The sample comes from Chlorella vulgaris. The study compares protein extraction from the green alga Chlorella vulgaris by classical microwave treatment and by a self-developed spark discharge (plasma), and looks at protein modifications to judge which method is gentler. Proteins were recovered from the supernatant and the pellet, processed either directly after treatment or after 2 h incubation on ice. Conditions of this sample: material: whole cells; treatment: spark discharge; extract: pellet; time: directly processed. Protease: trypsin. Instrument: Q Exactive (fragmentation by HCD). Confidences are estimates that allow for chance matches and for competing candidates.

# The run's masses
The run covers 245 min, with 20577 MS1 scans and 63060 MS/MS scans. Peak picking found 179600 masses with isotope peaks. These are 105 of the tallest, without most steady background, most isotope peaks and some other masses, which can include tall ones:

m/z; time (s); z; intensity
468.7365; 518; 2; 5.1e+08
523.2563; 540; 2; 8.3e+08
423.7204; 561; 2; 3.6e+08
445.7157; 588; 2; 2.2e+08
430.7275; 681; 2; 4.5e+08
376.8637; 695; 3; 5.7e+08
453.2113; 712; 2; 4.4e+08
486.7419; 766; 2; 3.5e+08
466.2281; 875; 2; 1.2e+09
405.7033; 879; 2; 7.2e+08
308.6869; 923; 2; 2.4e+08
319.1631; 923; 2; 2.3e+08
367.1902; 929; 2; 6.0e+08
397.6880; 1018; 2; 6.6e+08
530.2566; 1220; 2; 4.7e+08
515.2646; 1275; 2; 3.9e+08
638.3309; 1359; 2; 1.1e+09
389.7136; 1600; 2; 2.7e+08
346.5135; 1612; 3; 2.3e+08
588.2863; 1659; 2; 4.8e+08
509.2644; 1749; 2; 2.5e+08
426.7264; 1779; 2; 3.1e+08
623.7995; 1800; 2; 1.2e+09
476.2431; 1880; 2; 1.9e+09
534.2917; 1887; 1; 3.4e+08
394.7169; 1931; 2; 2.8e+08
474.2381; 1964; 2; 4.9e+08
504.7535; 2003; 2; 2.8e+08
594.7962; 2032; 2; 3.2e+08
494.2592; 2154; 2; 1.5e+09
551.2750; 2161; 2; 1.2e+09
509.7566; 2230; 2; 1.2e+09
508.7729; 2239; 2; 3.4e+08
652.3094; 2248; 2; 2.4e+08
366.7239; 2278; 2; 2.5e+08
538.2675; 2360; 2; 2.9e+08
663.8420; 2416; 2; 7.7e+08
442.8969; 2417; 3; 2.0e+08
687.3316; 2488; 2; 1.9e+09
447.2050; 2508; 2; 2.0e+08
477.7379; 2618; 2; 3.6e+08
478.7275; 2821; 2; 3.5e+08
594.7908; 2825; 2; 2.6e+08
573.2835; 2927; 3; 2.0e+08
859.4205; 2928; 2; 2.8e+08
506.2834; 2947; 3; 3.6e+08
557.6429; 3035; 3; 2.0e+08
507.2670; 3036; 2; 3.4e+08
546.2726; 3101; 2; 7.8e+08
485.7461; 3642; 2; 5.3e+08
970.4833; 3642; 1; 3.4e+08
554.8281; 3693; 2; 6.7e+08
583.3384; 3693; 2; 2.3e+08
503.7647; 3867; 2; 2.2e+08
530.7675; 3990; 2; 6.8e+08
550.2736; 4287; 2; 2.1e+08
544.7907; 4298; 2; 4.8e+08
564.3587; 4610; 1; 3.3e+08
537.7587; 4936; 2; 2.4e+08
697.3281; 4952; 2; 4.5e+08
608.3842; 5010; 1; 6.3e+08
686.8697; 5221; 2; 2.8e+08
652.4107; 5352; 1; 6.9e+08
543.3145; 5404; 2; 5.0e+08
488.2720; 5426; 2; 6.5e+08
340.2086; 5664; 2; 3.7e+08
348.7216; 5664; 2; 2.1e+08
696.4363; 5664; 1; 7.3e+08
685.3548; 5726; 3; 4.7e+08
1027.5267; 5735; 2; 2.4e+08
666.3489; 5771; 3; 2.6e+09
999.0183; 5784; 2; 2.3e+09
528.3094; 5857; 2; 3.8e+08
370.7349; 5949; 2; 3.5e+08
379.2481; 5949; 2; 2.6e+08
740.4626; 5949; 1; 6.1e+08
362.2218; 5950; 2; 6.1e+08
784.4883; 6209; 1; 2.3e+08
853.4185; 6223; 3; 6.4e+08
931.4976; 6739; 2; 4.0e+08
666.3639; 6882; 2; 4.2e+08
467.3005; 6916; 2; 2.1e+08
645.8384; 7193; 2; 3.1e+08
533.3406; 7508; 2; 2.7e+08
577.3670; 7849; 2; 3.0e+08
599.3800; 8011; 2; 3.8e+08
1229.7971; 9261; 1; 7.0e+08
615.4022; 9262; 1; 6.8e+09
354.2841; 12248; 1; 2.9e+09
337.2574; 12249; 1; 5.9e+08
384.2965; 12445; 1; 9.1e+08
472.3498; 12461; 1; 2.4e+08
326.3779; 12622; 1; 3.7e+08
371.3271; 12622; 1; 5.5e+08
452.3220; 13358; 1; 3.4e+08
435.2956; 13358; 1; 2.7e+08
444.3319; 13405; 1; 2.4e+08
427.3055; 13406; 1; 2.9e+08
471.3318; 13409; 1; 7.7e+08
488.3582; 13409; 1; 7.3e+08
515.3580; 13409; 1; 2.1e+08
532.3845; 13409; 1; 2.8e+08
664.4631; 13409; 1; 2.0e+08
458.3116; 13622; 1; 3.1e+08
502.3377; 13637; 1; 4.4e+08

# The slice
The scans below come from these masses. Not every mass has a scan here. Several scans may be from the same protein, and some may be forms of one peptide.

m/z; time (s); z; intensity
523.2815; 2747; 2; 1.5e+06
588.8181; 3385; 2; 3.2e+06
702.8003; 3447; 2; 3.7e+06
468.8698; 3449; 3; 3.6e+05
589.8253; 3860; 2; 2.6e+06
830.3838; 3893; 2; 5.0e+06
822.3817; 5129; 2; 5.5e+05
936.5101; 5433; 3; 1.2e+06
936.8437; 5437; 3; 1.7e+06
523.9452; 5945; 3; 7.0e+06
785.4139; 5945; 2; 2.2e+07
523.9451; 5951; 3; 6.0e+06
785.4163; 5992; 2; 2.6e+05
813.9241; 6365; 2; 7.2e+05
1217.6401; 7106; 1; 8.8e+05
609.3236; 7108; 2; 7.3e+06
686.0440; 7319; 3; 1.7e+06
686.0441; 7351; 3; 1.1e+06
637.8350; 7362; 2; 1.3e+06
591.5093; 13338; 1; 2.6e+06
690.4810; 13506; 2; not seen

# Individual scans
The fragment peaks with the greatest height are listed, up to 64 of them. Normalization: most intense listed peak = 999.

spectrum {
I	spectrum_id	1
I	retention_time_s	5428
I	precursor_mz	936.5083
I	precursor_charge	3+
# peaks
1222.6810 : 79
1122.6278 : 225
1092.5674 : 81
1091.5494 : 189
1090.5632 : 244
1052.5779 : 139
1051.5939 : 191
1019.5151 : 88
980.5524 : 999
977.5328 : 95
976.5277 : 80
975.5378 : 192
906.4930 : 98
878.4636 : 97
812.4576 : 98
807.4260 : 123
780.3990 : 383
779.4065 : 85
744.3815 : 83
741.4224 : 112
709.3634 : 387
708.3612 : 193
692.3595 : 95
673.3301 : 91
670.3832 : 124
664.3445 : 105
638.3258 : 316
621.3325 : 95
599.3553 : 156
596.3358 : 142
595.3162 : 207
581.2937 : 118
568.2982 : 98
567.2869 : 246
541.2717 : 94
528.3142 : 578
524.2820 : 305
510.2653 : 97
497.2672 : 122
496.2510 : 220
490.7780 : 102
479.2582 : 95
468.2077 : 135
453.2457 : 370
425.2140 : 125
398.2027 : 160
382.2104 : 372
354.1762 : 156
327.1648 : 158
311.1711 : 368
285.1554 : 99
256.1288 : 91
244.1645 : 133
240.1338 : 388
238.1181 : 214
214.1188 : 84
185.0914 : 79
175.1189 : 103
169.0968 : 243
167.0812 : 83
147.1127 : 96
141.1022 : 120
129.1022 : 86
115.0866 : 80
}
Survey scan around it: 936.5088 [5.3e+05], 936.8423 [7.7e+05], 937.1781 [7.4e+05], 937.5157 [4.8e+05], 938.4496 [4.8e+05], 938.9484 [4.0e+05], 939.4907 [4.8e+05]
Candidate peptides:
1) GGAPAAAAAAAPAAAPSAAAVVAAPAAAAAPAAAAK	high, 99%
Protein: Dihydrolipoamide acetyltransferase component of pyruvate dehydrogenase complex (D9Q98_007147, A0A9D4TJK7)
Assignments:
147.11: y1 +K
528.31: y6
599.36: y7 +A
670.38: y8 +A
741.42: y9 +A
812.46: y10 +A
980.55: y12 +PA
490.78: y12++
1051.59: y13 +A
1122.63: y14 +A
354.18: b5
425.21: b6 +A
496.25: b7 +A
567.29: b8 +A
638.33: b9 +A
709.36: b10 +A
780.40: b11 +A
1019.52: b14 +PAA
1090.56: b15 +A
129.10: y1-H2O
141.10: internal-AP-CO
167.08: internal-PS-H2O
169.10: internal-AP
185.09: internal-PS
214.12: internal-AAA
238.12: internal-APS-H2O
240.13: internal-APA
256.13: internal-APS
285.16: internal-AAAA
311.17: internal-APAA
327.16: internal-AAPS
382.21: internal-PAAAA
398.20: internal-PSAAA
453.25: internal-PAAAAA

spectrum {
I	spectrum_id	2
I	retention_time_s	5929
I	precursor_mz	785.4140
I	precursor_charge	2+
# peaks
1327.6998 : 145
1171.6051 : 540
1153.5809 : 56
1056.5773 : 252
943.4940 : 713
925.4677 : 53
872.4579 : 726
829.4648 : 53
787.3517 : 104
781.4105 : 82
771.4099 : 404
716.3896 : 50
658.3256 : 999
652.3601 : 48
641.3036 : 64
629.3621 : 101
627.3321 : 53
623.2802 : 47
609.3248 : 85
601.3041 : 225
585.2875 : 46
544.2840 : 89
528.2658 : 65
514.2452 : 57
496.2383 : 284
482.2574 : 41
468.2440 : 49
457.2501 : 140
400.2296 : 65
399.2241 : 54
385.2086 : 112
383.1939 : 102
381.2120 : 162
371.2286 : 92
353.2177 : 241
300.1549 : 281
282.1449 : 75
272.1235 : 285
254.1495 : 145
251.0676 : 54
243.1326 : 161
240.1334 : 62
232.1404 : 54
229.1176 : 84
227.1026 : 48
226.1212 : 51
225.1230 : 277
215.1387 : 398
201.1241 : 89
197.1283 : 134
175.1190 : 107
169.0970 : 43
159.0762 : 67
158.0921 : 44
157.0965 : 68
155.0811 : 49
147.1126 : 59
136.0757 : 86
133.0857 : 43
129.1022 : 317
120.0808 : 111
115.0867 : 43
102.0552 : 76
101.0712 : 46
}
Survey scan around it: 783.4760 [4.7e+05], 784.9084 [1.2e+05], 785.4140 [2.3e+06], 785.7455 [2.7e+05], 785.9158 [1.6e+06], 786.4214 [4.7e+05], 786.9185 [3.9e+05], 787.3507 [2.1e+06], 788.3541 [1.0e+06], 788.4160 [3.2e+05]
Candidate peptides:
1) ELGVDLATIGGSGPAGR	high, 99%
Protein: Dihydrolipoamide acetyltransferase component of pyruvate dehydrogenase complex (D9Q98_007147, A0A9D4TJK7)
Assignments:
175.12: y1 +R
232.14: y2 +G
400.23: y4 +PA
457.25: y5 +G
544.28: y6 +S
601.30: y7 +G
658.33: y8 +G
771.41: y9 +I
872.46: y10 +T
943.49: y11 +A
1056.58: y12 +L
1171.61: y13 +D
1327.70: y15 +GV
243.13: b2 +EL
300.15: b3 +G
399.22: b4 +V
514.25: b5 +D
627.33: b6 +L
158.09: y1-NH3
641.30: y8-NH3
225.12: b2-H2O
282.14: b3-H2O
381.21: b4-H2O
496.24: b5-H2O
609.32: b6-H2O
781.41: b8-H2O
102.06: a1
215.14: a2
371.23: a4
129.10: internal-GV-CO
155.08: internal-GP
157.10: internal-GV
169.10: internal-PA
201.12: internal-DL-CO
229.12: internal-DL
272.12: internal-GVD
385.21: internal-LGVD

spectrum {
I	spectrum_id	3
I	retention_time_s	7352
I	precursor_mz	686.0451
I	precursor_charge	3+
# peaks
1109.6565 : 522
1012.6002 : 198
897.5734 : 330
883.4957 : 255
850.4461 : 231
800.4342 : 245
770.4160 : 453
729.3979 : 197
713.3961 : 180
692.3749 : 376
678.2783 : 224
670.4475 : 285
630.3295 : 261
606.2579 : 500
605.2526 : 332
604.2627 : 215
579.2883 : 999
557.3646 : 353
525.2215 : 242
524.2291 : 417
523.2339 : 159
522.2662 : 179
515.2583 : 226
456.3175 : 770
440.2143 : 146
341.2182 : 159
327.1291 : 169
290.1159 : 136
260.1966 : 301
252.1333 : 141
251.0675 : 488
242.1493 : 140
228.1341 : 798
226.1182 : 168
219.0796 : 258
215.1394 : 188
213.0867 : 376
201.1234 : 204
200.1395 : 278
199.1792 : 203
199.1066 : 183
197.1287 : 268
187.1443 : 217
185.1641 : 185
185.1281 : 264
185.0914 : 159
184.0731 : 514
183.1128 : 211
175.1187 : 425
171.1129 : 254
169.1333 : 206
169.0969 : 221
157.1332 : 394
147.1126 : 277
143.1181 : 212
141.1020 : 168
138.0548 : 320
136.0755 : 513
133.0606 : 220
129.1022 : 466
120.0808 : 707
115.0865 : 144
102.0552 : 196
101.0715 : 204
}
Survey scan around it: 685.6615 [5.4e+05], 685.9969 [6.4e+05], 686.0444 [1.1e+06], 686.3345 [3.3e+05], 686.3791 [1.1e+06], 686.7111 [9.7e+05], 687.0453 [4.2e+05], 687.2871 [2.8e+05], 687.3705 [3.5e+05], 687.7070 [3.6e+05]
Candidate peptides:
1) INIAM[Oxidation]AVAM[Oxidation]PDGGLITPVLK	high, 99%
Protein: Dihydrolipoamide acetyltransferase component of pyruvate dehydrogenase complex (D9Q98_007147, A0A9D4TJK7)
Assignments:
147.11: y1 +K
260.20: y2 +L
456.32: y4 +PV
557.36: y5 +T
670.45: y6 +I
897.57: y9 +GGL
1012.60: y10 +D
1109.66: y11 +P
228.13: b2 +IN
341.22: b3 +I
630.33: b6 +AM[Oxidation]A
729.40: b7 +V
800.43: b8 +A
129.10: y1-H2O
200.14: a2
242.15: internal-AVA
290.12: internal-AM[Oxidation]A
327.13: internal-PDGG
440.21: internal-PDGGL

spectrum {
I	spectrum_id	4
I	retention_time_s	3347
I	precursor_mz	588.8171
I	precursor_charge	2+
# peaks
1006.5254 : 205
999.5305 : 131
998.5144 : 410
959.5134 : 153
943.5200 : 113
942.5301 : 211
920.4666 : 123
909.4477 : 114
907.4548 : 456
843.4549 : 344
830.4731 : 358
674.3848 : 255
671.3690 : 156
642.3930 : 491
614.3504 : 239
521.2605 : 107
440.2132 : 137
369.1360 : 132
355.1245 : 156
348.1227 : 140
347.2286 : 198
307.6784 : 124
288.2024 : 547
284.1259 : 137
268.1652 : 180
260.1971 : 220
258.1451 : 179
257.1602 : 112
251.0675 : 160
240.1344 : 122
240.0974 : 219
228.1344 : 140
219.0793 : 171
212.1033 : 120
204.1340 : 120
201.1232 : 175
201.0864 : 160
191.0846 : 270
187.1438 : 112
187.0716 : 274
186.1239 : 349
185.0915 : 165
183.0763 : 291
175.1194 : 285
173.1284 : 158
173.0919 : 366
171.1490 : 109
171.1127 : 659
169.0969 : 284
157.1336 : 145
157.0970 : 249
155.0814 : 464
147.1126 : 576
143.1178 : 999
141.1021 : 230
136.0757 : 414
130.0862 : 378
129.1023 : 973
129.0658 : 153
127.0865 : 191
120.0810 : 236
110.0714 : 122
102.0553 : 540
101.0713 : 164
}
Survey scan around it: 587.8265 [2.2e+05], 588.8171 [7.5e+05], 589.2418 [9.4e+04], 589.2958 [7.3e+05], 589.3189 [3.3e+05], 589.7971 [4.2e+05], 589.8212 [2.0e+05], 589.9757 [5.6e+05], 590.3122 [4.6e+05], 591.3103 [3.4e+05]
Candidate peptides:
1) AVVGNM[Oxidation]LESLK	high, 99%
Protein: Dihydrolipoamide acetyltransferase component of pyruvate dehydrogenase complex (D9Q98_007147, A0A9D4TJK7)
Assignments:
147.11: y1 +K
260.20: y2 +L
347.23: y3 +S
907.45: y8
1006.53: y9 +V
171.11: b2 +AV
129.10: y1-H2O
130.09: y1-NH3
843.45: y8-CH4SO
942.53: y9-CH4SO
143.12: a2
102.06: imm. E

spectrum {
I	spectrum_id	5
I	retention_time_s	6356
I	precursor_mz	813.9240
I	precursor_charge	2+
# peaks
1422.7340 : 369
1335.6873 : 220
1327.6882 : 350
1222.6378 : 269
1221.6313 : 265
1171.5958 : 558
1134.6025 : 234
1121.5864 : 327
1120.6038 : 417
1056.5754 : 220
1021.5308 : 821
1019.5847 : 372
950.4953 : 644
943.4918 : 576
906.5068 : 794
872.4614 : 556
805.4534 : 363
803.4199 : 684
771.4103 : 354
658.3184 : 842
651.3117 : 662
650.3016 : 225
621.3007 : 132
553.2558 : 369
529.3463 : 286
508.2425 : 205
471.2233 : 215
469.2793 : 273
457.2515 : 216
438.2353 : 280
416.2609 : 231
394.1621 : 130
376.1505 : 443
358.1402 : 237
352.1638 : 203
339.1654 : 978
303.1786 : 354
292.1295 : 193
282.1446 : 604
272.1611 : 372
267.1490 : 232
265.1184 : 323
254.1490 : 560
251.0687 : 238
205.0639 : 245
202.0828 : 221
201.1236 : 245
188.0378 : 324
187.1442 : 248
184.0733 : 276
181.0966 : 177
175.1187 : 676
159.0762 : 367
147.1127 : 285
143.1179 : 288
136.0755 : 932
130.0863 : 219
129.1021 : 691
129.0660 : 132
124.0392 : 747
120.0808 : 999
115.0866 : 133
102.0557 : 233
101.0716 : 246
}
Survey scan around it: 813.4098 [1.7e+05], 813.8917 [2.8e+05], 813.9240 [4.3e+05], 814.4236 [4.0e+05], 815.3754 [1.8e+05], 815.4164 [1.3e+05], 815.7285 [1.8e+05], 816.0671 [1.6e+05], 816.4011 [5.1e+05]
Relative to scan 2, the neutral mass is about 57.02 Da heavier. The peaks in common include that scan's y5, y8, y9, y10, y11, y12, y13 and y15.
Candidate peptides:
1) E[Carbamidomethyl]LGVDLATIGGSGPAGR	low, 50%
Protein: Dihydrolipoamide acetyltransferase component of pyruvate dehydrogenase complex (D9Q98_007147, A0A9D4TJK7), if the peptide is right
Assignments:
175.12: y1 +R
303.18: y3 +AG
457.25: y5 +GP
658.32: y8 +GGS
771.41: y9 +I
872.46: y10 +T
943.49: y11 +A
1056.58: y12 +L
1171.60: y13 +D
1327.69: y15 +GV
282.14: b2-H2O
339.17: b3-H2O
438.24: b4-H2O
553.26: b5-H2O
159.08: a1
272.16: a2
202.08: internal-GGS

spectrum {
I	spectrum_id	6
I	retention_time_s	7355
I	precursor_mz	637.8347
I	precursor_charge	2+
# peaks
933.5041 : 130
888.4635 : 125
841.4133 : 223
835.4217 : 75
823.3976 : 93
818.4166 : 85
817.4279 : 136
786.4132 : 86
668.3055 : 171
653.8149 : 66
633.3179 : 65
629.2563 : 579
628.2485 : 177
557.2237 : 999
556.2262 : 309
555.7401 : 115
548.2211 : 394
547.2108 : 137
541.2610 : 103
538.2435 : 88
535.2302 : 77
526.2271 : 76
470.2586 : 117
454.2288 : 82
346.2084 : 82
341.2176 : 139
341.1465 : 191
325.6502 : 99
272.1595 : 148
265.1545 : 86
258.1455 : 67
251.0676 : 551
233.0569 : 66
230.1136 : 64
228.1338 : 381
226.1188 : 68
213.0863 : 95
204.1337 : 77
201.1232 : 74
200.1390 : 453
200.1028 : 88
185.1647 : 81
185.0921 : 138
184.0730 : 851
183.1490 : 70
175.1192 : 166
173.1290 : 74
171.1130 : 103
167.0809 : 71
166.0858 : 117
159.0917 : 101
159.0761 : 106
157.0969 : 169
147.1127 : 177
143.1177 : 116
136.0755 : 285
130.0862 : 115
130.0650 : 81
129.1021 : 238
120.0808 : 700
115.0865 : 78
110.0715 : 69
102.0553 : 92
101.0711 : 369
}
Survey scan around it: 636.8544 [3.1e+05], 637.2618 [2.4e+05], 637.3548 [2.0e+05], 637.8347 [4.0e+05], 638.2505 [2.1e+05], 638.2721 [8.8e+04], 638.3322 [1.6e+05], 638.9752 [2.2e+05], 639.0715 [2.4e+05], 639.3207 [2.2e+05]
Candidate peptides:
1) [Carbamidomethyl]-AVIESPDQLVF	medium, 65%
Protein: Dihydrolipoamide acetyltransferase component of pyruvate dehydrogenase complex (D9Q98_007147, A0A9D4TJK7), if the peptide is right
Assignments:
166.09: y1 +F
265.15: y2 +V
228.13: b2 +[Carbamidomethyl]-AV
341.22: b3 +I
470.26: b4 +E
101.07: a1
200.14: a2
341.15: internal-PDQ
454.23: internal-PDQL
102.06: imm. E
120.08: imm. F

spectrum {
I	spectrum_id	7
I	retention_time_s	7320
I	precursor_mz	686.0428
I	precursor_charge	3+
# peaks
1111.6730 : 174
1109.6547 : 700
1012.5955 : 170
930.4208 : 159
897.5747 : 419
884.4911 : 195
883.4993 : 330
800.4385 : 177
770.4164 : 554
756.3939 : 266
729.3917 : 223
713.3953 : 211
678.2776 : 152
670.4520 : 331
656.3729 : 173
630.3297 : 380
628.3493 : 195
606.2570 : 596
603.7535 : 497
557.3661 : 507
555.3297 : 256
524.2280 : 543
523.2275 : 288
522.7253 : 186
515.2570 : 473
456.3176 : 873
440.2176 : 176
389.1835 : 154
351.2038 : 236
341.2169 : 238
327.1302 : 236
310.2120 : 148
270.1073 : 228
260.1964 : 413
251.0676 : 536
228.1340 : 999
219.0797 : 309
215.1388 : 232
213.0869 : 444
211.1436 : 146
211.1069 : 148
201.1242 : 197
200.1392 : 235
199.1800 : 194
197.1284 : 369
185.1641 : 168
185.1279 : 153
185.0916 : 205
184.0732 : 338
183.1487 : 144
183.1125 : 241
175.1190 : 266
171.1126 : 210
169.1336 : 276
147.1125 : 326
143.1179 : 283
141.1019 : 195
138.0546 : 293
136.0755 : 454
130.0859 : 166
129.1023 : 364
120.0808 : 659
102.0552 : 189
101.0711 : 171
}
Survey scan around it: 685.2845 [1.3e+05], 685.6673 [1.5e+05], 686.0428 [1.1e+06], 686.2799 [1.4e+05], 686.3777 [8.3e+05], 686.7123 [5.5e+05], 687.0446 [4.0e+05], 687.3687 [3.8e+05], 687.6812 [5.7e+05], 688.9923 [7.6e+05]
The same precursor as scan 3. The peaks in common include scan 3's y1, y2, y4, y5, y6, y9, y10 and y11.
Candidate peptides:
1) INIAM[Oxidation]AVAM[Oxidation]PDGGLITPVLK	high, 99%
Protein: Dihydrolipoamide acetyltransferase component of pyruvate dehydrogenase complex (D9Q98_007147, A0A9D4TJK7)
Assignments:
147.11: y1 +K
260.20: y2 +L
456.32: y4 +PV
557.37: y5 +T
670.45: y6 +I
897.57: y9 +GGL
1012.60: y10 +D
1109.65: y11 +P
555.33: y11++
228.13: b2 +IN
341.22: b3 +I
630.33: b6 +AM[Oxidation]A
729.39: b7 +V
800.44: b8 +A
129.10: y1-H2O
130.09: y1-NH3
211.11: b2-NH3
200.14: a2
270.11: internal-PDG
310.21: internal-PVL
327.13: internal-PDGG
389.18: internal-AM[Oxidation]AV

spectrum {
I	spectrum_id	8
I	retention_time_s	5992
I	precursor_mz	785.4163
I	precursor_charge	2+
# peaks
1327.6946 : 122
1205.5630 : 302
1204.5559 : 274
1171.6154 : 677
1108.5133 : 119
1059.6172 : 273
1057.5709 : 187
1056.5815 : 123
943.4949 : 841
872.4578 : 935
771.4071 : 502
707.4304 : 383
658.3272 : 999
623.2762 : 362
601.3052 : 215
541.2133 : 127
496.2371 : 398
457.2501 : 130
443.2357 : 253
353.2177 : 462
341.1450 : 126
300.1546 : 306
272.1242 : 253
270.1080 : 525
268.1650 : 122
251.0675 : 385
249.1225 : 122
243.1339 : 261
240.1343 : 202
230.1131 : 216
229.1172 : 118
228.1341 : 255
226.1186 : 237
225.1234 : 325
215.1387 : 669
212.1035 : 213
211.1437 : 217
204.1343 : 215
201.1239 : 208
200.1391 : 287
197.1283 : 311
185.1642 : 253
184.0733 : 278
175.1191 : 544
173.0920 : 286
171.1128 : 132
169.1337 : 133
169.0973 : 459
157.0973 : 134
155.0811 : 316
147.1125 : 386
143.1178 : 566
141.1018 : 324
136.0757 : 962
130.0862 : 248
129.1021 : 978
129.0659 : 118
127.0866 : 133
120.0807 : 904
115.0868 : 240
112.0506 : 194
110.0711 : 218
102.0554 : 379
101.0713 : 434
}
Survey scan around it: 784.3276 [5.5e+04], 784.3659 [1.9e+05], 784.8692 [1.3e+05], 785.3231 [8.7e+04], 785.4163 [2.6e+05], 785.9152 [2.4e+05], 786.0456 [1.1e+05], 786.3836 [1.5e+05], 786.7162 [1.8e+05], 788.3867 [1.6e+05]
Same precursor as scan 2. Shared peaks include scan 2's y7, y8, y9, y10, y11, y12, y13 and y15.
Candidate peptides:
1) ELGVDLATIGGSGPAGR	high, 99%
Protein: Dihydrolipoamide acetyltransferase component of pyruvate dehydrogenase complex (D9Q98_007147, A0A9D4TJK7)
Assignments:
175.12: y1 +R
457.25: y5
601.31: y7 +GS
658.33: y8 +G
771.41: y9 +I
872.46: y10 +T
943.49: y11 +A
1056.58: y12 +L
1171.62: y13 +D
1327.69: y15 +GV
243.13: b2 +EL
300.15: b3 +G
225.12: b2-H2O
496.24: b5-H2O
102.06: a1
215.14: a2
226.12: internal-GPA
228.13: internal-IGG
272.12: internal-GVD

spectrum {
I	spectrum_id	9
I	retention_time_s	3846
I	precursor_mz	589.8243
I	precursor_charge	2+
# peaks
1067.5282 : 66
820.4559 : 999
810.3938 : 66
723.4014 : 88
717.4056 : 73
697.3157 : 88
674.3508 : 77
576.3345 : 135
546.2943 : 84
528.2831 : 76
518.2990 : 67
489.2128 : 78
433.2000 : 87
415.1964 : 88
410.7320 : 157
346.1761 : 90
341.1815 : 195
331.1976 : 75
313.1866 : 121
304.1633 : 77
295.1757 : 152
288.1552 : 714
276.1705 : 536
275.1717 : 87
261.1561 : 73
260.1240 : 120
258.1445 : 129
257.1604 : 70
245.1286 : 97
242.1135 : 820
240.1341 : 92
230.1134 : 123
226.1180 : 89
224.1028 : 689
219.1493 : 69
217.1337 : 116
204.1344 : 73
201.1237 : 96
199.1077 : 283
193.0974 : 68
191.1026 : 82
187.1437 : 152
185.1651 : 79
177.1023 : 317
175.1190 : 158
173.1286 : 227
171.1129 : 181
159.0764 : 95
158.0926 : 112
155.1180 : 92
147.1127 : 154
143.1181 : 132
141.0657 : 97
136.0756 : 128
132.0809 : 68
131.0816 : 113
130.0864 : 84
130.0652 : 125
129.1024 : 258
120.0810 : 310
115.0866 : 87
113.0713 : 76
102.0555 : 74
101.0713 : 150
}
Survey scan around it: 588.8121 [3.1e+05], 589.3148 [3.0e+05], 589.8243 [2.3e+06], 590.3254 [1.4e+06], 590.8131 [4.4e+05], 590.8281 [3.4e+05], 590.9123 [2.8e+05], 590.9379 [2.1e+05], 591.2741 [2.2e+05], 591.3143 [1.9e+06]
Candidate peptides:
1) GTTVPFTSLQK	high, 99%
Protein: Dihydrolipoamide acetyltransferase component of pyruvate dehydrogenase complex (D9Q98_007147, A0A9D4TJK7)
Assignments:
147.11: y1 +K
275.17: y2 +Q
576.33: y5 +TSL
723.40: y6 +F
820.46: y7 +P
410.73: y7++
159.08: b2 +GT
260.12: b3 +T
129.10: y1-H2O
130.09: y1-NH3
257.16: y2-H2O
258.14: y2-NH3
141.07: b2-H2O
242.11: b3-H2O
341.18: b4-H2O
131.08: a2
346.18: internal-PFT
546.29: internal-PFTSL
674.35: internal-PFTSLQ
101.07: imm. Q
120.08: imm. F

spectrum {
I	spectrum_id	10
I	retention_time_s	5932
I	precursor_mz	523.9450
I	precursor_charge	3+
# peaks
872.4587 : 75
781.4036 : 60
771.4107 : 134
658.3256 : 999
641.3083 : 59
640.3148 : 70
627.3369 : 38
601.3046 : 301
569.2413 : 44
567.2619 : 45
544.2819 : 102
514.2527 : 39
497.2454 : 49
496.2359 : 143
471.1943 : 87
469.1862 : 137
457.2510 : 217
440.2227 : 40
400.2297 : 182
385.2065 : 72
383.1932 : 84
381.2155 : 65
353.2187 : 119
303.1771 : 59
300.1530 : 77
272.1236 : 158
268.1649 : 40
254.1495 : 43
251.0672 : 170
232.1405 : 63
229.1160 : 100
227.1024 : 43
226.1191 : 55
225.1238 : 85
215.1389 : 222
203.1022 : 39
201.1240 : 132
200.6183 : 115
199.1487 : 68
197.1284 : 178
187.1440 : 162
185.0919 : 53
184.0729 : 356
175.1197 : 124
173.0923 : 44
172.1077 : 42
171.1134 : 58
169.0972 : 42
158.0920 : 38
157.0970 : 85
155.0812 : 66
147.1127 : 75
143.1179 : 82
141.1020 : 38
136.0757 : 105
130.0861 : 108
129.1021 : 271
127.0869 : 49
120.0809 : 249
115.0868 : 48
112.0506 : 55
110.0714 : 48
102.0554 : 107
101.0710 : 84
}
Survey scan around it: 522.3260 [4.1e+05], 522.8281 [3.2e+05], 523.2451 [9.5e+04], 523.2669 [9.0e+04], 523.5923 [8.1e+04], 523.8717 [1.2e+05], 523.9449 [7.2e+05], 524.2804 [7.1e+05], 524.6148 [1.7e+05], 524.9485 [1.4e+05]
The same neutral mass as scan 2, at another charge and at about the same time. The peaks in common include scan 2's y2, y4, y5, y6, y7, y8, y9 and y10.
Candidate peptides:
1) ELGVDLATIGGSGPAGR	high, 99%
Protein: Dihydrolipoamide acetyltransferase component of pyruvate dehydrogenase complex (D9Q98_007147, A0A9D4TJK7)
Assignments:
175.12: y1 +R
232.14: y2 +G
303.18: y3 +A
400.23: y4 +P
200.62: y4++
457.25: y5 +G
544.28: y6 +S
601.30: y7 +G
658.33: y8 +G
771.41: y9 +I
872.46: y10 +T
300.15: b3 +ELG
514.25: b5 +VD
627.34: b6 +L
158.09: y1-NH3
440.22: y5-NH3
640.31: y8-H2O
225.12: b2-H2O
381.22: b4-H2O
496.24: b5-H2O
781.40: b8-H2O
102.06: a1
215.14: a2
127.09: internal-GP-CO
129.10: internal-GV-CO
141.10: internal-PA-CO
143.12: internal-LG-CO
155.08: internal-GP
157.10: internal-GV
169.10: internal-PA
171.11: internal-LG
173.09: internal-AT
201.12: internal-DL-CO
226.12: internal-GPA
229.12: internal-DL
272.12: internal-GVD
385.21: internal-LGVD

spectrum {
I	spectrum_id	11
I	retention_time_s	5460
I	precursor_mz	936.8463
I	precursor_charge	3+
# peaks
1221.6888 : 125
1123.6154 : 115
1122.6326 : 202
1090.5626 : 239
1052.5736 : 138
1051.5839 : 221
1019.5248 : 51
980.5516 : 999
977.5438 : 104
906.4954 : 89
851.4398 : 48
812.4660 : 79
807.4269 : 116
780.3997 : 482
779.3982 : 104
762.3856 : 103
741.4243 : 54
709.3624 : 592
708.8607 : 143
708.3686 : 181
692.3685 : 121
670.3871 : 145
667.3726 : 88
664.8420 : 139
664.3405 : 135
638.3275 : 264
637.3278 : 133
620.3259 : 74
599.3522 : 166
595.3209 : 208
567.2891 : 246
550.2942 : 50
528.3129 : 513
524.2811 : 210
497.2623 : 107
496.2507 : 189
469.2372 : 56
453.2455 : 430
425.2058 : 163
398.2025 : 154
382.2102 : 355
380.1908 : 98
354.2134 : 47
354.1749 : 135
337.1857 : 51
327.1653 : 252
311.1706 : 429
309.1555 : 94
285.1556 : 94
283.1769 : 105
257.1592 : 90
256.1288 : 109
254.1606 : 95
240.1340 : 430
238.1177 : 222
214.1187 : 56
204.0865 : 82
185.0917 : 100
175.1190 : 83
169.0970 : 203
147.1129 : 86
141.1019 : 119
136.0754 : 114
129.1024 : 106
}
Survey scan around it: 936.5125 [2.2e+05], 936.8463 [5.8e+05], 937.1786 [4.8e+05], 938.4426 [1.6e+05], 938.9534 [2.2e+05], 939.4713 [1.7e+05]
Candidate peptides:
1) GGAPAAAAAAAPAAAPSAAAVVAAPAAAAAPAAAAK with an M+1 precursor	high, 99%
Protein: Dihydrolipoamide acetyltransferase component of pyruvate dehydrogenase complex (D9Q98_007147, A0A9D4TJK7)
Assignments:
147.11: y1 +K
528.31: y6
599.35: y7 +A
670.39: y8 +A
741.42: y9 +A
812.47: y10 +A
980.55: y12 +PA
1051.58: y13 +A
1122.63: y14 +A
1221.69: y15 +V
354.17: b5
496.25: b7 +AA
567.29: b8 +A
638.33: b9 +A
709.36: b10 +A
780.40: b11 +A
1019.52: b14 +PAA
1090.56: b15 +A
129.10: y1-H2O
762.39: b11-H2O
141.10: internal-AP-CO
169.10: internal-AP
185.09: internal-PS
214.12: internal-AAA
238.12: internal-APS-H2O
240.13: internal-APA
256.13: internal-APS
285.16: internal-AAAA
311.17: internal-APAA
327.17: internal-AAPS
382.21: internal-PAAAA
398.20: internal-PSAAA
453.25: internal-PAAAAA

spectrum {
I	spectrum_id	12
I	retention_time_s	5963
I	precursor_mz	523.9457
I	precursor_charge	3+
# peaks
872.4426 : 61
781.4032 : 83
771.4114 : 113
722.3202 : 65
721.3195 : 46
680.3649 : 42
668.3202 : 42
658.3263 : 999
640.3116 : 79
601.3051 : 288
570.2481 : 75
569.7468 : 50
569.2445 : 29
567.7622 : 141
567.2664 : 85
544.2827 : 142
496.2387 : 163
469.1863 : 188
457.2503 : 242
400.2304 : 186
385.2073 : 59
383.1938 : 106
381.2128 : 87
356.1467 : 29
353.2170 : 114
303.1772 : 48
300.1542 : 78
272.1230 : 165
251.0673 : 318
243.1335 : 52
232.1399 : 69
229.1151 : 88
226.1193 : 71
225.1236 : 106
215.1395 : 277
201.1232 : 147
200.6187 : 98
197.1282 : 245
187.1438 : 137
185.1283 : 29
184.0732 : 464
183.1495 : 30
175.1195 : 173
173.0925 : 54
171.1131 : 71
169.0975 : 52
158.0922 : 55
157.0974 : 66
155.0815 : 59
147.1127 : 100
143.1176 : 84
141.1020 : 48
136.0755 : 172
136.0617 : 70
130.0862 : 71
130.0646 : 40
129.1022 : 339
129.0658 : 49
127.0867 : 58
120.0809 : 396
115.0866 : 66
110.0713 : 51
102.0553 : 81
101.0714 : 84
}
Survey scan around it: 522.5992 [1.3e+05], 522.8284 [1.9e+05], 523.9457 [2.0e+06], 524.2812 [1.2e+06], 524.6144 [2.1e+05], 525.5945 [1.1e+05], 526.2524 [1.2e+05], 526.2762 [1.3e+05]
The same neutral mass as scan 2, in a different charge state. The peaks in common include that scan's y1, y2, y4, y5, y6, y7, y8 and y9.
Candidate peptides:
1) ELGVDLATIGGSGPAGR	high, 99%
Protein: Dihydrolipoamide acetyltransferase component of pyruvate dehydrogenase complex (D9Q98_007147, A0A9D4TJK7)
Assignments:
175.12: y1 +R
232.14: y2 +G
303.18: y3 +A
400.23: y4 +P
200.62: y4++
457.25: y5 +G
544.28: y6 +S
601.31: y7 +G
658.33: y8 +G
771.41: y9 +I
243.13: b2 +EL
300.15: b3 +G
158.09: y1-NH3
640.31: y8-H2O
225.12: b2-H2O
381.21: b4-H2O
496.24: b5-H2O
680.36: b7-H2O
781.40: b8-H2O
102.06: a1
215.14: a2
101.07: internal-AG-CO
127.09: internal-GP-CO
129.07: internal-AG
129.10: internal-GV-CO
141.10: internal-PA-CO
143.12: internal-LG-CO
155.08: internal-GP
157.10: internal-GV
169.10: internal-PA
171.11: internal-LG
173.09: internal-AT
185.13: internal-LA
226.12: internal-GPA
272.12: internal-GVD
385.21: internal-LGVD

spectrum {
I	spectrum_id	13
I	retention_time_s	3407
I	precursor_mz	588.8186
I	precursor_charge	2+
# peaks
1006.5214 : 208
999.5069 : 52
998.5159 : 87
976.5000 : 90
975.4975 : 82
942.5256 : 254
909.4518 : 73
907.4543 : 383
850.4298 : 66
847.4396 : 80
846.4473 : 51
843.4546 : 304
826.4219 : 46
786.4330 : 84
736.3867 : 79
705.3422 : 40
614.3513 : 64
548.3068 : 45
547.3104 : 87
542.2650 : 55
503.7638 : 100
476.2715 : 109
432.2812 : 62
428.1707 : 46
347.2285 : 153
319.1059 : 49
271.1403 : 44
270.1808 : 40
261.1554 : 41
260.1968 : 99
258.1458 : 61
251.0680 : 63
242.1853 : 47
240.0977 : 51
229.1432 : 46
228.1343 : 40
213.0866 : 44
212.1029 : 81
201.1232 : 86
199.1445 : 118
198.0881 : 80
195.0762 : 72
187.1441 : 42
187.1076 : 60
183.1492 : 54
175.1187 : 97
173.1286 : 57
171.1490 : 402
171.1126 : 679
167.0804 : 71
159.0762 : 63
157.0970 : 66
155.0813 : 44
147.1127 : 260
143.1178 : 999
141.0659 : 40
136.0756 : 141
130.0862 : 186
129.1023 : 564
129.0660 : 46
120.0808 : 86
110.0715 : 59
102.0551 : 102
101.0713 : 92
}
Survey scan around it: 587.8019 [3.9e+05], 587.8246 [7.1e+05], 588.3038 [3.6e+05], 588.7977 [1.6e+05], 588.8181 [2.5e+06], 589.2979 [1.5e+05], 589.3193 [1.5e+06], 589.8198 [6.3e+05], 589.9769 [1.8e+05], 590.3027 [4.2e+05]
The same precursor as scan 4. The peaks in common include that scan's b2, y1, y2, y3, y8 and y9.
Candidate peptides:
1) AVVGNM[Oxidation]LESLK	high, 99%
Protein: Dihydrolipoamide acetyltransferase component of pyruvate dehydrogenase complex (D9Q98_007147, A0A9D4TJK7)
Assignments:
147.11: y1 +K
260.20: y2 +L
347.23: y3 +S
476.27: y4 +E
736.39: y6 +M[Oxidation]L
850.43: y7 +N
907.45: y8 +G
1006.52: y9 +V
503.76: y9++
171.11: b2 +AV
270.18: b3 +V
129.10: y1-H2O
130.09: y1-NH3
786.43: y7-CH4SO
843.45: y8-CH4SO
942.53: y9-CH4SO
143.12: a2
242.19: a3
157.10: internal-VG
171.15: internal-VV-CO
173.13: internal-SL-CO
199.14: internal-VV
201.12: internal-SL
271.14: internal-VGN
319.11: internal-GNM[Oxidation]
102.06: imm. E

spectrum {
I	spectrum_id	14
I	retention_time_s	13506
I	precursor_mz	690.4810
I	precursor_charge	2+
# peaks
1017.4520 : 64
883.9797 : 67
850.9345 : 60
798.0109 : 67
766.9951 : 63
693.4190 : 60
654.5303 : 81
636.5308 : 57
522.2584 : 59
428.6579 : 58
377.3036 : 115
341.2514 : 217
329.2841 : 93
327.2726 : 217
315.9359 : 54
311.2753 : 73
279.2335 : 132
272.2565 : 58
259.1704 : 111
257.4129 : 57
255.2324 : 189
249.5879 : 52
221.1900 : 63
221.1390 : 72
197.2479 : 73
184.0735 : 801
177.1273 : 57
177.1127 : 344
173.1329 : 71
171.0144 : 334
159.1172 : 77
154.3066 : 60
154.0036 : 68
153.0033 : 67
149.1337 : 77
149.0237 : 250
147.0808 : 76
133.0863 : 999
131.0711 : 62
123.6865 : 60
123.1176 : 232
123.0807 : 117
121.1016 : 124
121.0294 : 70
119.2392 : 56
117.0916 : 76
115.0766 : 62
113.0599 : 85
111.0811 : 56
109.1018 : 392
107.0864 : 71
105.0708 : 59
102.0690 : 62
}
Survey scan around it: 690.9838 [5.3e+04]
Candidate peptides: unidentified

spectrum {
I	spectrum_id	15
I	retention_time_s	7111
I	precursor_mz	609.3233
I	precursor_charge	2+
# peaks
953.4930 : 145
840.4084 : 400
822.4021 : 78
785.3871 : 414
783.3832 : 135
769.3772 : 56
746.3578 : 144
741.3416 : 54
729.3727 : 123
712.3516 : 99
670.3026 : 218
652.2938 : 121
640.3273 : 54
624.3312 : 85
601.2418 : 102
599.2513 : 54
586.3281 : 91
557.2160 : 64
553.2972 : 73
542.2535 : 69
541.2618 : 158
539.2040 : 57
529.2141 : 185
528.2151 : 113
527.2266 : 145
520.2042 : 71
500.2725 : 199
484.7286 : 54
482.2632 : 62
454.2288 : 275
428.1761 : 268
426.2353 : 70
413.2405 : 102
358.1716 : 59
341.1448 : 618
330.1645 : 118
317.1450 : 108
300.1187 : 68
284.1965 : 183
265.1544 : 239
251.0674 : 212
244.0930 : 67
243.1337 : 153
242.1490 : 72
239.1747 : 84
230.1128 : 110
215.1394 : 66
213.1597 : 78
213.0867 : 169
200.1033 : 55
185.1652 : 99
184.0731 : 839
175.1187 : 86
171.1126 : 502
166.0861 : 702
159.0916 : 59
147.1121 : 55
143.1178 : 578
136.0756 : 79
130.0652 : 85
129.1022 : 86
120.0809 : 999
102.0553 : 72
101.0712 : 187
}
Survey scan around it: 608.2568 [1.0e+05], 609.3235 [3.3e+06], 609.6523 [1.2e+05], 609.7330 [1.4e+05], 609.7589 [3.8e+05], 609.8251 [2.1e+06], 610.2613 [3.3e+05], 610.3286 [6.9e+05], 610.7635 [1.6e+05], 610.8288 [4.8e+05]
Candidate peptides:
1) AVIESPDQLVF	high, 98%
Protein: Dihydrolipoamide acetyltransferase component of pyruvate dehydrogenase complex (D9Q98_007147, A0A9D4TJK7)
Assignments:
166.09: y1 +F
265.15: y2 +V
171.11: b2 +AV
284.20: b3 +I
413.24: b4 +E
500.27: b5 +S
712.35: b7 +PD
840.41: b8 +Q
953.49: b9 +L
482.26: b5-H2O
822.40: b8-H2O
143.12: a2
300.12: internal-SPD
330.16: internal-IES
341.14: internal-PDQ
428.18: internal-SPDQ
454.23: internal-PDQL
553.30: internal-PDQLV
101.07: imm. Q
102.06: imm. E
120.08: imm. F

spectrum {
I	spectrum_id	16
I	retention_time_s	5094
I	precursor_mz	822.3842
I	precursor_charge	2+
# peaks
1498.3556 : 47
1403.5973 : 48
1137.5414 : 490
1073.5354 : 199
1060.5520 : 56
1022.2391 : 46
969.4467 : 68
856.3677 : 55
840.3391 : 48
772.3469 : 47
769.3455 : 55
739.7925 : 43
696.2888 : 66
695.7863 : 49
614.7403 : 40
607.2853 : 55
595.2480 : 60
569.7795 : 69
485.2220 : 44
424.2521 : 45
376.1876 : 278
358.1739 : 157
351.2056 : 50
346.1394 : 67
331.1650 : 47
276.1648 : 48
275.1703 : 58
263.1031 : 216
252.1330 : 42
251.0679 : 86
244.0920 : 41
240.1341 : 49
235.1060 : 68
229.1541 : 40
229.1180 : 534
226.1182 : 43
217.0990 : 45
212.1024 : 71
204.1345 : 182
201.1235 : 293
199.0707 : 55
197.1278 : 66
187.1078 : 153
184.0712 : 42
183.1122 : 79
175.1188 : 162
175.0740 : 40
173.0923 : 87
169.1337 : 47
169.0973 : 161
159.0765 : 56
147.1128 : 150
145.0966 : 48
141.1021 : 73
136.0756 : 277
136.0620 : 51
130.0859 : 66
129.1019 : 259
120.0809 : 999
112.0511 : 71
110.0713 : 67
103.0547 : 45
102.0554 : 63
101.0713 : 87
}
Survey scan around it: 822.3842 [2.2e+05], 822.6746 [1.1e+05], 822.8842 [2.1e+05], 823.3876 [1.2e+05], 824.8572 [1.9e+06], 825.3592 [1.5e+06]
Candidate peptides:
1) EVFMPALSSTM[Oxidation]TEGK	high, 99%
Protein: Dihydrolipoamide acetyltransferase component of pyruvate dehydrogenase complex (D9Q98_007147, A0A9D4TJK7)
Assignments:
147.11: y1 +K
204.13: y2 +G
769.35: y7
856.37: y8 +S
969.45: y9 +L
485.22: y9++
1137.54: y11 +PA
229.12: b2 +EV
376.19: b3 +F
129.10: y1-H2O
130.09: y1-NH3
187.11: y2-NH3
358.17: b3-H2O
102.06: a1
201.12: a2
141.10: internal-PA-CO
169.10: internal-PA
120.08: imm. F

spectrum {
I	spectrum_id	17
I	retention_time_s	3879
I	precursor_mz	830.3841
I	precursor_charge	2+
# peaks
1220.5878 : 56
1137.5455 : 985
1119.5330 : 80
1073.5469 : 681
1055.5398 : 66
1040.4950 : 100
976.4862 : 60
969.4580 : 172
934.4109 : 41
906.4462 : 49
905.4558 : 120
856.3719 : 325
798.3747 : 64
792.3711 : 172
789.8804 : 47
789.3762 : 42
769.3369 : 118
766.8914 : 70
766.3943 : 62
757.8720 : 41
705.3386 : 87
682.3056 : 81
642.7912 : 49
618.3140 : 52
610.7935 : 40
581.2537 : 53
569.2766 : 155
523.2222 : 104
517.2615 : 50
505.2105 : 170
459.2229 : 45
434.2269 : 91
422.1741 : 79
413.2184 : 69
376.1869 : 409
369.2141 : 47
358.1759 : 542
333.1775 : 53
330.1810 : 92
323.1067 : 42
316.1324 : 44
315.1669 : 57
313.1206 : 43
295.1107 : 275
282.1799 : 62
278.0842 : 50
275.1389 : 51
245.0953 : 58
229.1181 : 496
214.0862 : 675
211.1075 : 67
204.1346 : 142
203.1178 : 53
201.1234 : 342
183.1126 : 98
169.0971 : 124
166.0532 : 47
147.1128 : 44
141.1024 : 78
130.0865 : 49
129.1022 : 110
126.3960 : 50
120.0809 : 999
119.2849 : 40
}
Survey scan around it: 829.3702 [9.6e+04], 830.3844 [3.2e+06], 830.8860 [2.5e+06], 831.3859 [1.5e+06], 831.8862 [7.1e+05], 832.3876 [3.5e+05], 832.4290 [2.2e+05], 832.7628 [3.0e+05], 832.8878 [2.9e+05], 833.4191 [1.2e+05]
Against scan 16, this peptide measures about 16.00 Da heavier. Shared peaks include scan 16's b2, b3, y1, y2, y7, y8, y9 and y11.
Candidate peptides:
1) EVFM[Oxidation]PALSSTM[Oxidation]TEGK	high, 99%
Protein: Dihydrolipoamide acetyltransferase component of pyruvate dehydrogenase complex (D9Q98_007147, A0A9D4TJK7)
Assignments:
147.11: y1 +K
204.13: y2 +G
333.18: y3 +E
434.23: y4 +T
581.25: y5 +M[Oxidation]
682.31: y6 +T
769.34: y7 +S
856.37: y8 +S
969.46: y9 +L
1040.50: y10 +A
1137.55: y11 +P
569.28: y11++
642.79: y12++ +M[Oxidation]
229.12: b2 +EV
376.19: b3 +F
523.22: b4 +M[Oxidation]
129.10: y1-H2O
130.09: y1-NH3
315.17: y3-H2O
517.26: y5-CH4SO
618.31: y6-CH4SO
705.34: y7-CH4SO
792.37: y8-CH4SO
905.46: y9-CH4SO
1073.55: y11-CH4SO
1119.53: y11-H2O
1220.59: y12-CH4SO
610.79: y12-CH4SO++
211.11: b2-H2O
358.18: b3-H2O
459.22: b4-CH4SO
505.21: b4-H2O
201.12: a2
141.10: internal-PA-CO
169.10: internal-PA
245.10: internal-M[Oxidation]P
282.18: internal-PAL
295.11: internal-FM[Oxidation]
316.13: internal-M[Oxidation]PA
369.21: internal-PALS
120.08: imm. F

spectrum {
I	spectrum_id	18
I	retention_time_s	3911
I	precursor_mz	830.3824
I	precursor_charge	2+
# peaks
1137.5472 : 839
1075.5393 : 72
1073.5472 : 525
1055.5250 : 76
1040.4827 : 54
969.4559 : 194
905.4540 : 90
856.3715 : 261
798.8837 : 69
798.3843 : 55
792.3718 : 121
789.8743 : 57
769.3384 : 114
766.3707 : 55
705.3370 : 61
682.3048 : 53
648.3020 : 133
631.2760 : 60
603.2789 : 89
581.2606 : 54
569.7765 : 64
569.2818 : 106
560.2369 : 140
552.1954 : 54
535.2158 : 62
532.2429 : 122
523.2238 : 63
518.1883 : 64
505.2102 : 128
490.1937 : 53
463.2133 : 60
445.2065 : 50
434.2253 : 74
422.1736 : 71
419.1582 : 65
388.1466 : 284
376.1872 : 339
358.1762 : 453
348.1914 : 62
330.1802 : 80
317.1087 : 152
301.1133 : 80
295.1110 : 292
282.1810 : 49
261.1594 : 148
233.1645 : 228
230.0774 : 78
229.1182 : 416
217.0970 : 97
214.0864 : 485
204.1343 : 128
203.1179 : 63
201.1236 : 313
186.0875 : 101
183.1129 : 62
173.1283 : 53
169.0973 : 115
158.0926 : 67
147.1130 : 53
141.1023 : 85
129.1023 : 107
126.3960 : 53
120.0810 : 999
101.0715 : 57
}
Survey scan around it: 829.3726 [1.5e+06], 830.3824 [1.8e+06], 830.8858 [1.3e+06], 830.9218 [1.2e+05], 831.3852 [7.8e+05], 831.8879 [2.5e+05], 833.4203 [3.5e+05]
Same precursor as scan 17. Recurring here: that scan's y4, y5, y6, y7, y8, y9, y11 and y11++.
Candidate peptides:
1) EVFM[Oxidation]PALSSTM[Oxidation]TEGK	high, 99%
Protein: Dihydrolipoamide acetyltransferase component of pyruvate dehydrogenase complex (D9Q98_007147, A0A9D4TJK7)
Assignments:
147.11: y1 +K
204.13: y2 +G
434.23: y4 +TE
581.26: y5 +M[Oxidation]
682.30: y6 +T
769.34: y7 +S
856.37: y8 +S
969.46: y9 +L
1137.55: y11 +PA
569.28: y11++
229.12: b2 +EV
376.19: b3 +F
523.22: b4 +M[Oxidation]
129.10: y1-H2O
705.34: y7-CH4SO
792.37: y8-CH4SO
905.45: y9-CH4SO
1073.55: y11-CH4SO
358.18: b3-H2O
505.21: b4-H2O
201.12: a2
348.19: a3
798.38: prec-CH4SO++
141.10: internal-PA-CO
169.10: internal-PA
282.18: internal-PAL
295.11: internal-FM[Oxidation]
120.08: imm. F
798.88: prec-CH4SO++ isotope

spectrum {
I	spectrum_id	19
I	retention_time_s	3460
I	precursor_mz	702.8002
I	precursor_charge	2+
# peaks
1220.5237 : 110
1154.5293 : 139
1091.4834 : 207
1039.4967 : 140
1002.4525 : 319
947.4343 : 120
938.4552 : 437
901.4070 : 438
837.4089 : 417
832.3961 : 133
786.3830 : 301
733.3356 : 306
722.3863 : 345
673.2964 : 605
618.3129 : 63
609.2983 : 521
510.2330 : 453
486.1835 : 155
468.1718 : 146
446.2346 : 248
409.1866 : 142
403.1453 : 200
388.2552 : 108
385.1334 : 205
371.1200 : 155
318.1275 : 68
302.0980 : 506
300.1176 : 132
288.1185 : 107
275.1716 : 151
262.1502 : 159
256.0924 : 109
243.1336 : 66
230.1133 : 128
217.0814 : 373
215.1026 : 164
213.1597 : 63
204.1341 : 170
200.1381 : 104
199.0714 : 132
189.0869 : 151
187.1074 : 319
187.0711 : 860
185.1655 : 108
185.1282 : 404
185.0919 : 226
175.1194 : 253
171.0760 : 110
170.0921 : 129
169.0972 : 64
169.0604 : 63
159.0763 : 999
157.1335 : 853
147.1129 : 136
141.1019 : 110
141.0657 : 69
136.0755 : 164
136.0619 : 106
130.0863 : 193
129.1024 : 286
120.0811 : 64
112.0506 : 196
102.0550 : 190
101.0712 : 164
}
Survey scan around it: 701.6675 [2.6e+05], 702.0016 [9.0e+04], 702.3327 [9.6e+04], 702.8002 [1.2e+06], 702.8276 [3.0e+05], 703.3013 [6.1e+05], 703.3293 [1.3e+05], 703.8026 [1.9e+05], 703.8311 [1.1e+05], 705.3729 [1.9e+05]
Candidate peptides:
1) DADTTDLYTM[Oxidation]SR	high, 99%
Protein: Dihydrolipoamide acetyltransferase component of pyruvate dehydrogenase complex (D9Q98_007147, A0A9D4TJK7)
Assignments:
175.12: y1 +R
262.15: y2 +S
409.19: y3 +M[Oxidation]
510.23: y4 +T
673.30: y5 +Y
786.38: y6 +L
901.41: y7 +D
1002.45: y8 +T
187.07: b2 +DA
302.10: b3 +D
403.15: b4 +T
446.23: y4-CH4SO
609.30: y5-CH4SO
722.39: y6-CH4SO
837.41: y7-CH4SO
938.46: y8-CH4SO
1154.53: y10-CH4SO
169.06: b2-H2O
385.13: b4-H2O
486.18: b5-H2O
159.08: a2
288.12: internal-ADT
300.12: internal-DTT-H2O
318.13: internal-DTT
136.08: imm. Y

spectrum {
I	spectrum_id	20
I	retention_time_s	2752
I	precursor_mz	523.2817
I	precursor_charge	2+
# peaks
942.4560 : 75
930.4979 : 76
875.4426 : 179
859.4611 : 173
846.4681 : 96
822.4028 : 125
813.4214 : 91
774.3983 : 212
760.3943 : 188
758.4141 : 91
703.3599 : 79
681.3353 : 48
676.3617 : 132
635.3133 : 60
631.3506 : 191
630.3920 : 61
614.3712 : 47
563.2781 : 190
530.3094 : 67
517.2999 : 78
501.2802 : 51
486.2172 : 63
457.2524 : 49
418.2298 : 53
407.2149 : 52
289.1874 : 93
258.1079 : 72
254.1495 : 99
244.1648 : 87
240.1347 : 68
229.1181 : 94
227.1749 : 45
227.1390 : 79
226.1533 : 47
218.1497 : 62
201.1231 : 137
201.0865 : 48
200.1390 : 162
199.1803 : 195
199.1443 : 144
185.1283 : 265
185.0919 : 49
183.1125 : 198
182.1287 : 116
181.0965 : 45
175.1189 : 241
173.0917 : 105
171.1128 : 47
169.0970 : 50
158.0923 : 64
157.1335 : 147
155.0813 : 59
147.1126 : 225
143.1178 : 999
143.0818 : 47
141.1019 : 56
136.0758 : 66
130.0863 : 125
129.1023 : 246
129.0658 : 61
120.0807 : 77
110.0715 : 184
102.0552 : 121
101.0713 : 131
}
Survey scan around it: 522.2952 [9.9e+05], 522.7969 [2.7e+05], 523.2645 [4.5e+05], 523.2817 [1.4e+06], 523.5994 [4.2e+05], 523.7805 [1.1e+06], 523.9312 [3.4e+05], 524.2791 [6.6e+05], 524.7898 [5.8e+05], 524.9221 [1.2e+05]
Candidate peptides:
1) [Carbamidomethyl]-ITAADVEAAK	fairly high, 90%
Protein: Dihydrolipoamide acetyltransferase component of pyruvate dehydrogenase complex (D9Q98_007147, A0A9D4TJK7)
Assignments:
147.11: y1 +K
218.15: y2 +A
289.19: y3 +A
418.23: y4 +E
517.30: y5 +V
703.36: y7 +AD
774.40: y8 +A
875.44: y9 +T
171.11: b1 +[Carbamidomethyl]-I
129.10: y1-H2O
130.09: y1-NH3
200.14: y2-H2O
201.12: y2-NH3
254.15: b2-H2O
143.12: a1
244.16: a2
258.11: internal-AAD
102.06: imm. E

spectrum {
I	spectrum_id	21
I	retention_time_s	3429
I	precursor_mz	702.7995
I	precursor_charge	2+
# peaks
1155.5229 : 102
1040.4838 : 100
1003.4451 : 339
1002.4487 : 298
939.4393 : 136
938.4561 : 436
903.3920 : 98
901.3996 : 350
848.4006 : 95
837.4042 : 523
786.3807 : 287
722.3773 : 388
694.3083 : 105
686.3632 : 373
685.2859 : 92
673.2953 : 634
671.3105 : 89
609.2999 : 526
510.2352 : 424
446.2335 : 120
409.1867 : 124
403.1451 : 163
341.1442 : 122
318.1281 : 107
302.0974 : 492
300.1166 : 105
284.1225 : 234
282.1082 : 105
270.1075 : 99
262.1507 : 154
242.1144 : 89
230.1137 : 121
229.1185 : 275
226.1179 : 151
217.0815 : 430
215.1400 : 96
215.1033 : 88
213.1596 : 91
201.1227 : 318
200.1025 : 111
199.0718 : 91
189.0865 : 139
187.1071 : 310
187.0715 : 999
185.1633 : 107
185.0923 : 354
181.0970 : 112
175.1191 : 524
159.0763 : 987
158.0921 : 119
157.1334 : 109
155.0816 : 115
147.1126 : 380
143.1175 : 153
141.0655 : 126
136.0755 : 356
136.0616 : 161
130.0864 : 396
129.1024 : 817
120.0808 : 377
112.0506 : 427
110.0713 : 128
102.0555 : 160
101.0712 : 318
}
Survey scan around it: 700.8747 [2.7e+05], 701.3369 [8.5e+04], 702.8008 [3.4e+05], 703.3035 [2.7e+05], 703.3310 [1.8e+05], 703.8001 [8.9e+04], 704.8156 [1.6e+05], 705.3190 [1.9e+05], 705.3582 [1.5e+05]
Same precursor as scan 19. Recurring here: scan 19's y1, y2, y3, y4, y5, y6, y7 and y8.
Candidate peptides:
1) DADTTDLYTM[Oxidation]SR	high, 99%
Protein: Dihydrolipoamide acetyltransferase component of pyruvate dehydrogenase complex (D9Q98_007147, A0A9D4TJK7)
Assignments:
175.12: y1 +R
262.15: y2 +S
409.19: y3 +M[Oxidation]
510.24: y4 +T
673.30: y5 +Y
786.38: y6 +L
901.40: y7 +D
1002.45: y8 +T
187.07: b2 +DA
302.10: b3 +D
403.15: b4 +T
158.09: y1-NH3
446.23: y4-CH4SO
609.30: y5-CH4SO
722.38: y6-CH4SO
837.40: y7-CH4SO
938.46: y8-CH4SO
159.08: a2
300.12: internal-DTT-H2O
318.13: internal-DTT
136.08: imm. Y
1003.45: y8 isotope

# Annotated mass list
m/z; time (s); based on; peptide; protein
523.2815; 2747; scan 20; [Carbamidomethyl]-ITAADVEAAK; Dihydrolipoamide acetyltransferase component of pyruvate dehydrogenase complex (A0A9D4TJK7)
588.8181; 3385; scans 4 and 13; AVVGNM[Oxidation]LESLK; Dihydrolipoamide acetyltransferase component of pyruvate dehydrogenase complex (A0A9D4TJK7)
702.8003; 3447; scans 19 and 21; DADTTDLYTM[Oxidation]SR; Dihydrolipoamide acetyltransferase component of pyruvate dehydrogenase complex (A0A9D4TJK7)
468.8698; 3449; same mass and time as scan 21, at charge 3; DADTTDLYTM[Oxidation]SR; Dihydrolipoamide acetyltransferase component of pyruvate dehydrogenase complex (A0A9D4TJK7)
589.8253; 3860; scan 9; GTTVPFTSLQK; Dihydrolipoamide acetyltransferase component of pyruvate dehydrogenase complex (A0A9D4TJK7)
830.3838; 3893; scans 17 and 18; EVFM[Oxidation]PALSSTM[Oxidation]TEGK; Dihydrolipoamide acetyltransferase component of pyruvate dehydrogenase complex (A0A9D4TJK7)
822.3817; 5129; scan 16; EVFMPALSSTM[Oxidation]TEGK; Dihydrolipoamide acetyltransferase component of pyruvate dehydrogenase complex (A0A9D4TJK7)
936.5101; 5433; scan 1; GGAPAAAAAAAPAAAPSAAAVVAAPAAAAAPAAAAK; Dihydrolipoamide acetyltransferase component of pyruvate dehydrogenase complex (A0A9D4TJK7)
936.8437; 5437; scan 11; GGAPAAAAAAAPAAAPSAAAVVAAPAAAAAPAAAAK with an M+1 precursor; Dihydrolipoamide acetyltransferase component of pyruvate dehydrogenase complex (A0A9D4TJK7)
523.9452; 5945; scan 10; ELGVDLATIGGSGPAGR; Dihydrolipoamide acetyltransferase component of pyruvate dehydrogenase complex (A0A9D4TJK7)
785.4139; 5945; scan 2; ELGVDLATIGGSGPAGR; Dihydrolipoamide acetyltransferase component of pyruvate dehydrogenase complex (A0A9D4TJK7)
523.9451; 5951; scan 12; ELGVDLATIGGSGPAGR; Dihydrolipoamide acetyltransferase component of pyruvate dehydrogenase complex (A0A9D4TJK7)
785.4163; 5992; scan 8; ELGVDLATIGGSGPAGR; Dihydrolipoamide acetyltransferase component of pyruvate dehydrogenase complex (A0A9D4TJK7)
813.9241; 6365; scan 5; E[Carbamidomethyl]LGVDLATIGGSGPAGR (uncertain); Dihydrolipoamide acetyltransferase component of pyruvate dehydrogenase complex (A0A9D4TJK7), if the peptide is right
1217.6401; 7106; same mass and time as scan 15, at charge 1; AVIESPDQLVF; Dihydrolipoamide acetyltransferase component of pyruvate dehydrogenase complex (A0A9D4TJK7)
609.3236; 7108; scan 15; AVIESPDQLVF; Dihydrolipoamide acetyltransferase component of pyruvate dehydrogenase complex (A0A9D4TJK7)
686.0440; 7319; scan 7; INIAM[Oxidation]AVAM[Oxidation]PDGGLITPVLK; Dihydrolipoamide acetyltransferase component of pyruvate dehydrogenase complex (A0A9D4TJK7)
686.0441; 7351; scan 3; INIAM[Oxidation]AVAM[Oxidation]PDGGLITPVLK; Dihydrolipoamide acetyltransferase component of pyruvate dehydrogenase complex (A0A9D4TJK7)
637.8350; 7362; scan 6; [Carbamidomethyl]-AVIESPDQLVF (uncertain); Dihydrolipoamide acetyltransferase component of pyruvate dehydrogenase complex (A0A9D4TJK7), if the peptide is right
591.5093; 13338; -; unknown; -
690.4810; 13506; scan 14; unknown; -

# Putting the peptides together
- Scans 1, 2, 3, 4, 7, 8, 9, 10, 11, 12, 13, 15, 16, 17, 18, 19, 20 and 21: 9 peptides of Dihydrolipoamide acetyltransferase component of pyruvate dehydrogenase complex (D9Q98_007147, A0A9D4TJK7). These scans cover residues 36-50, 197-223, 226-261, 269-290, 354-385 and 482-492 of its 492 residues. Scans 5 and 6 may belong here too.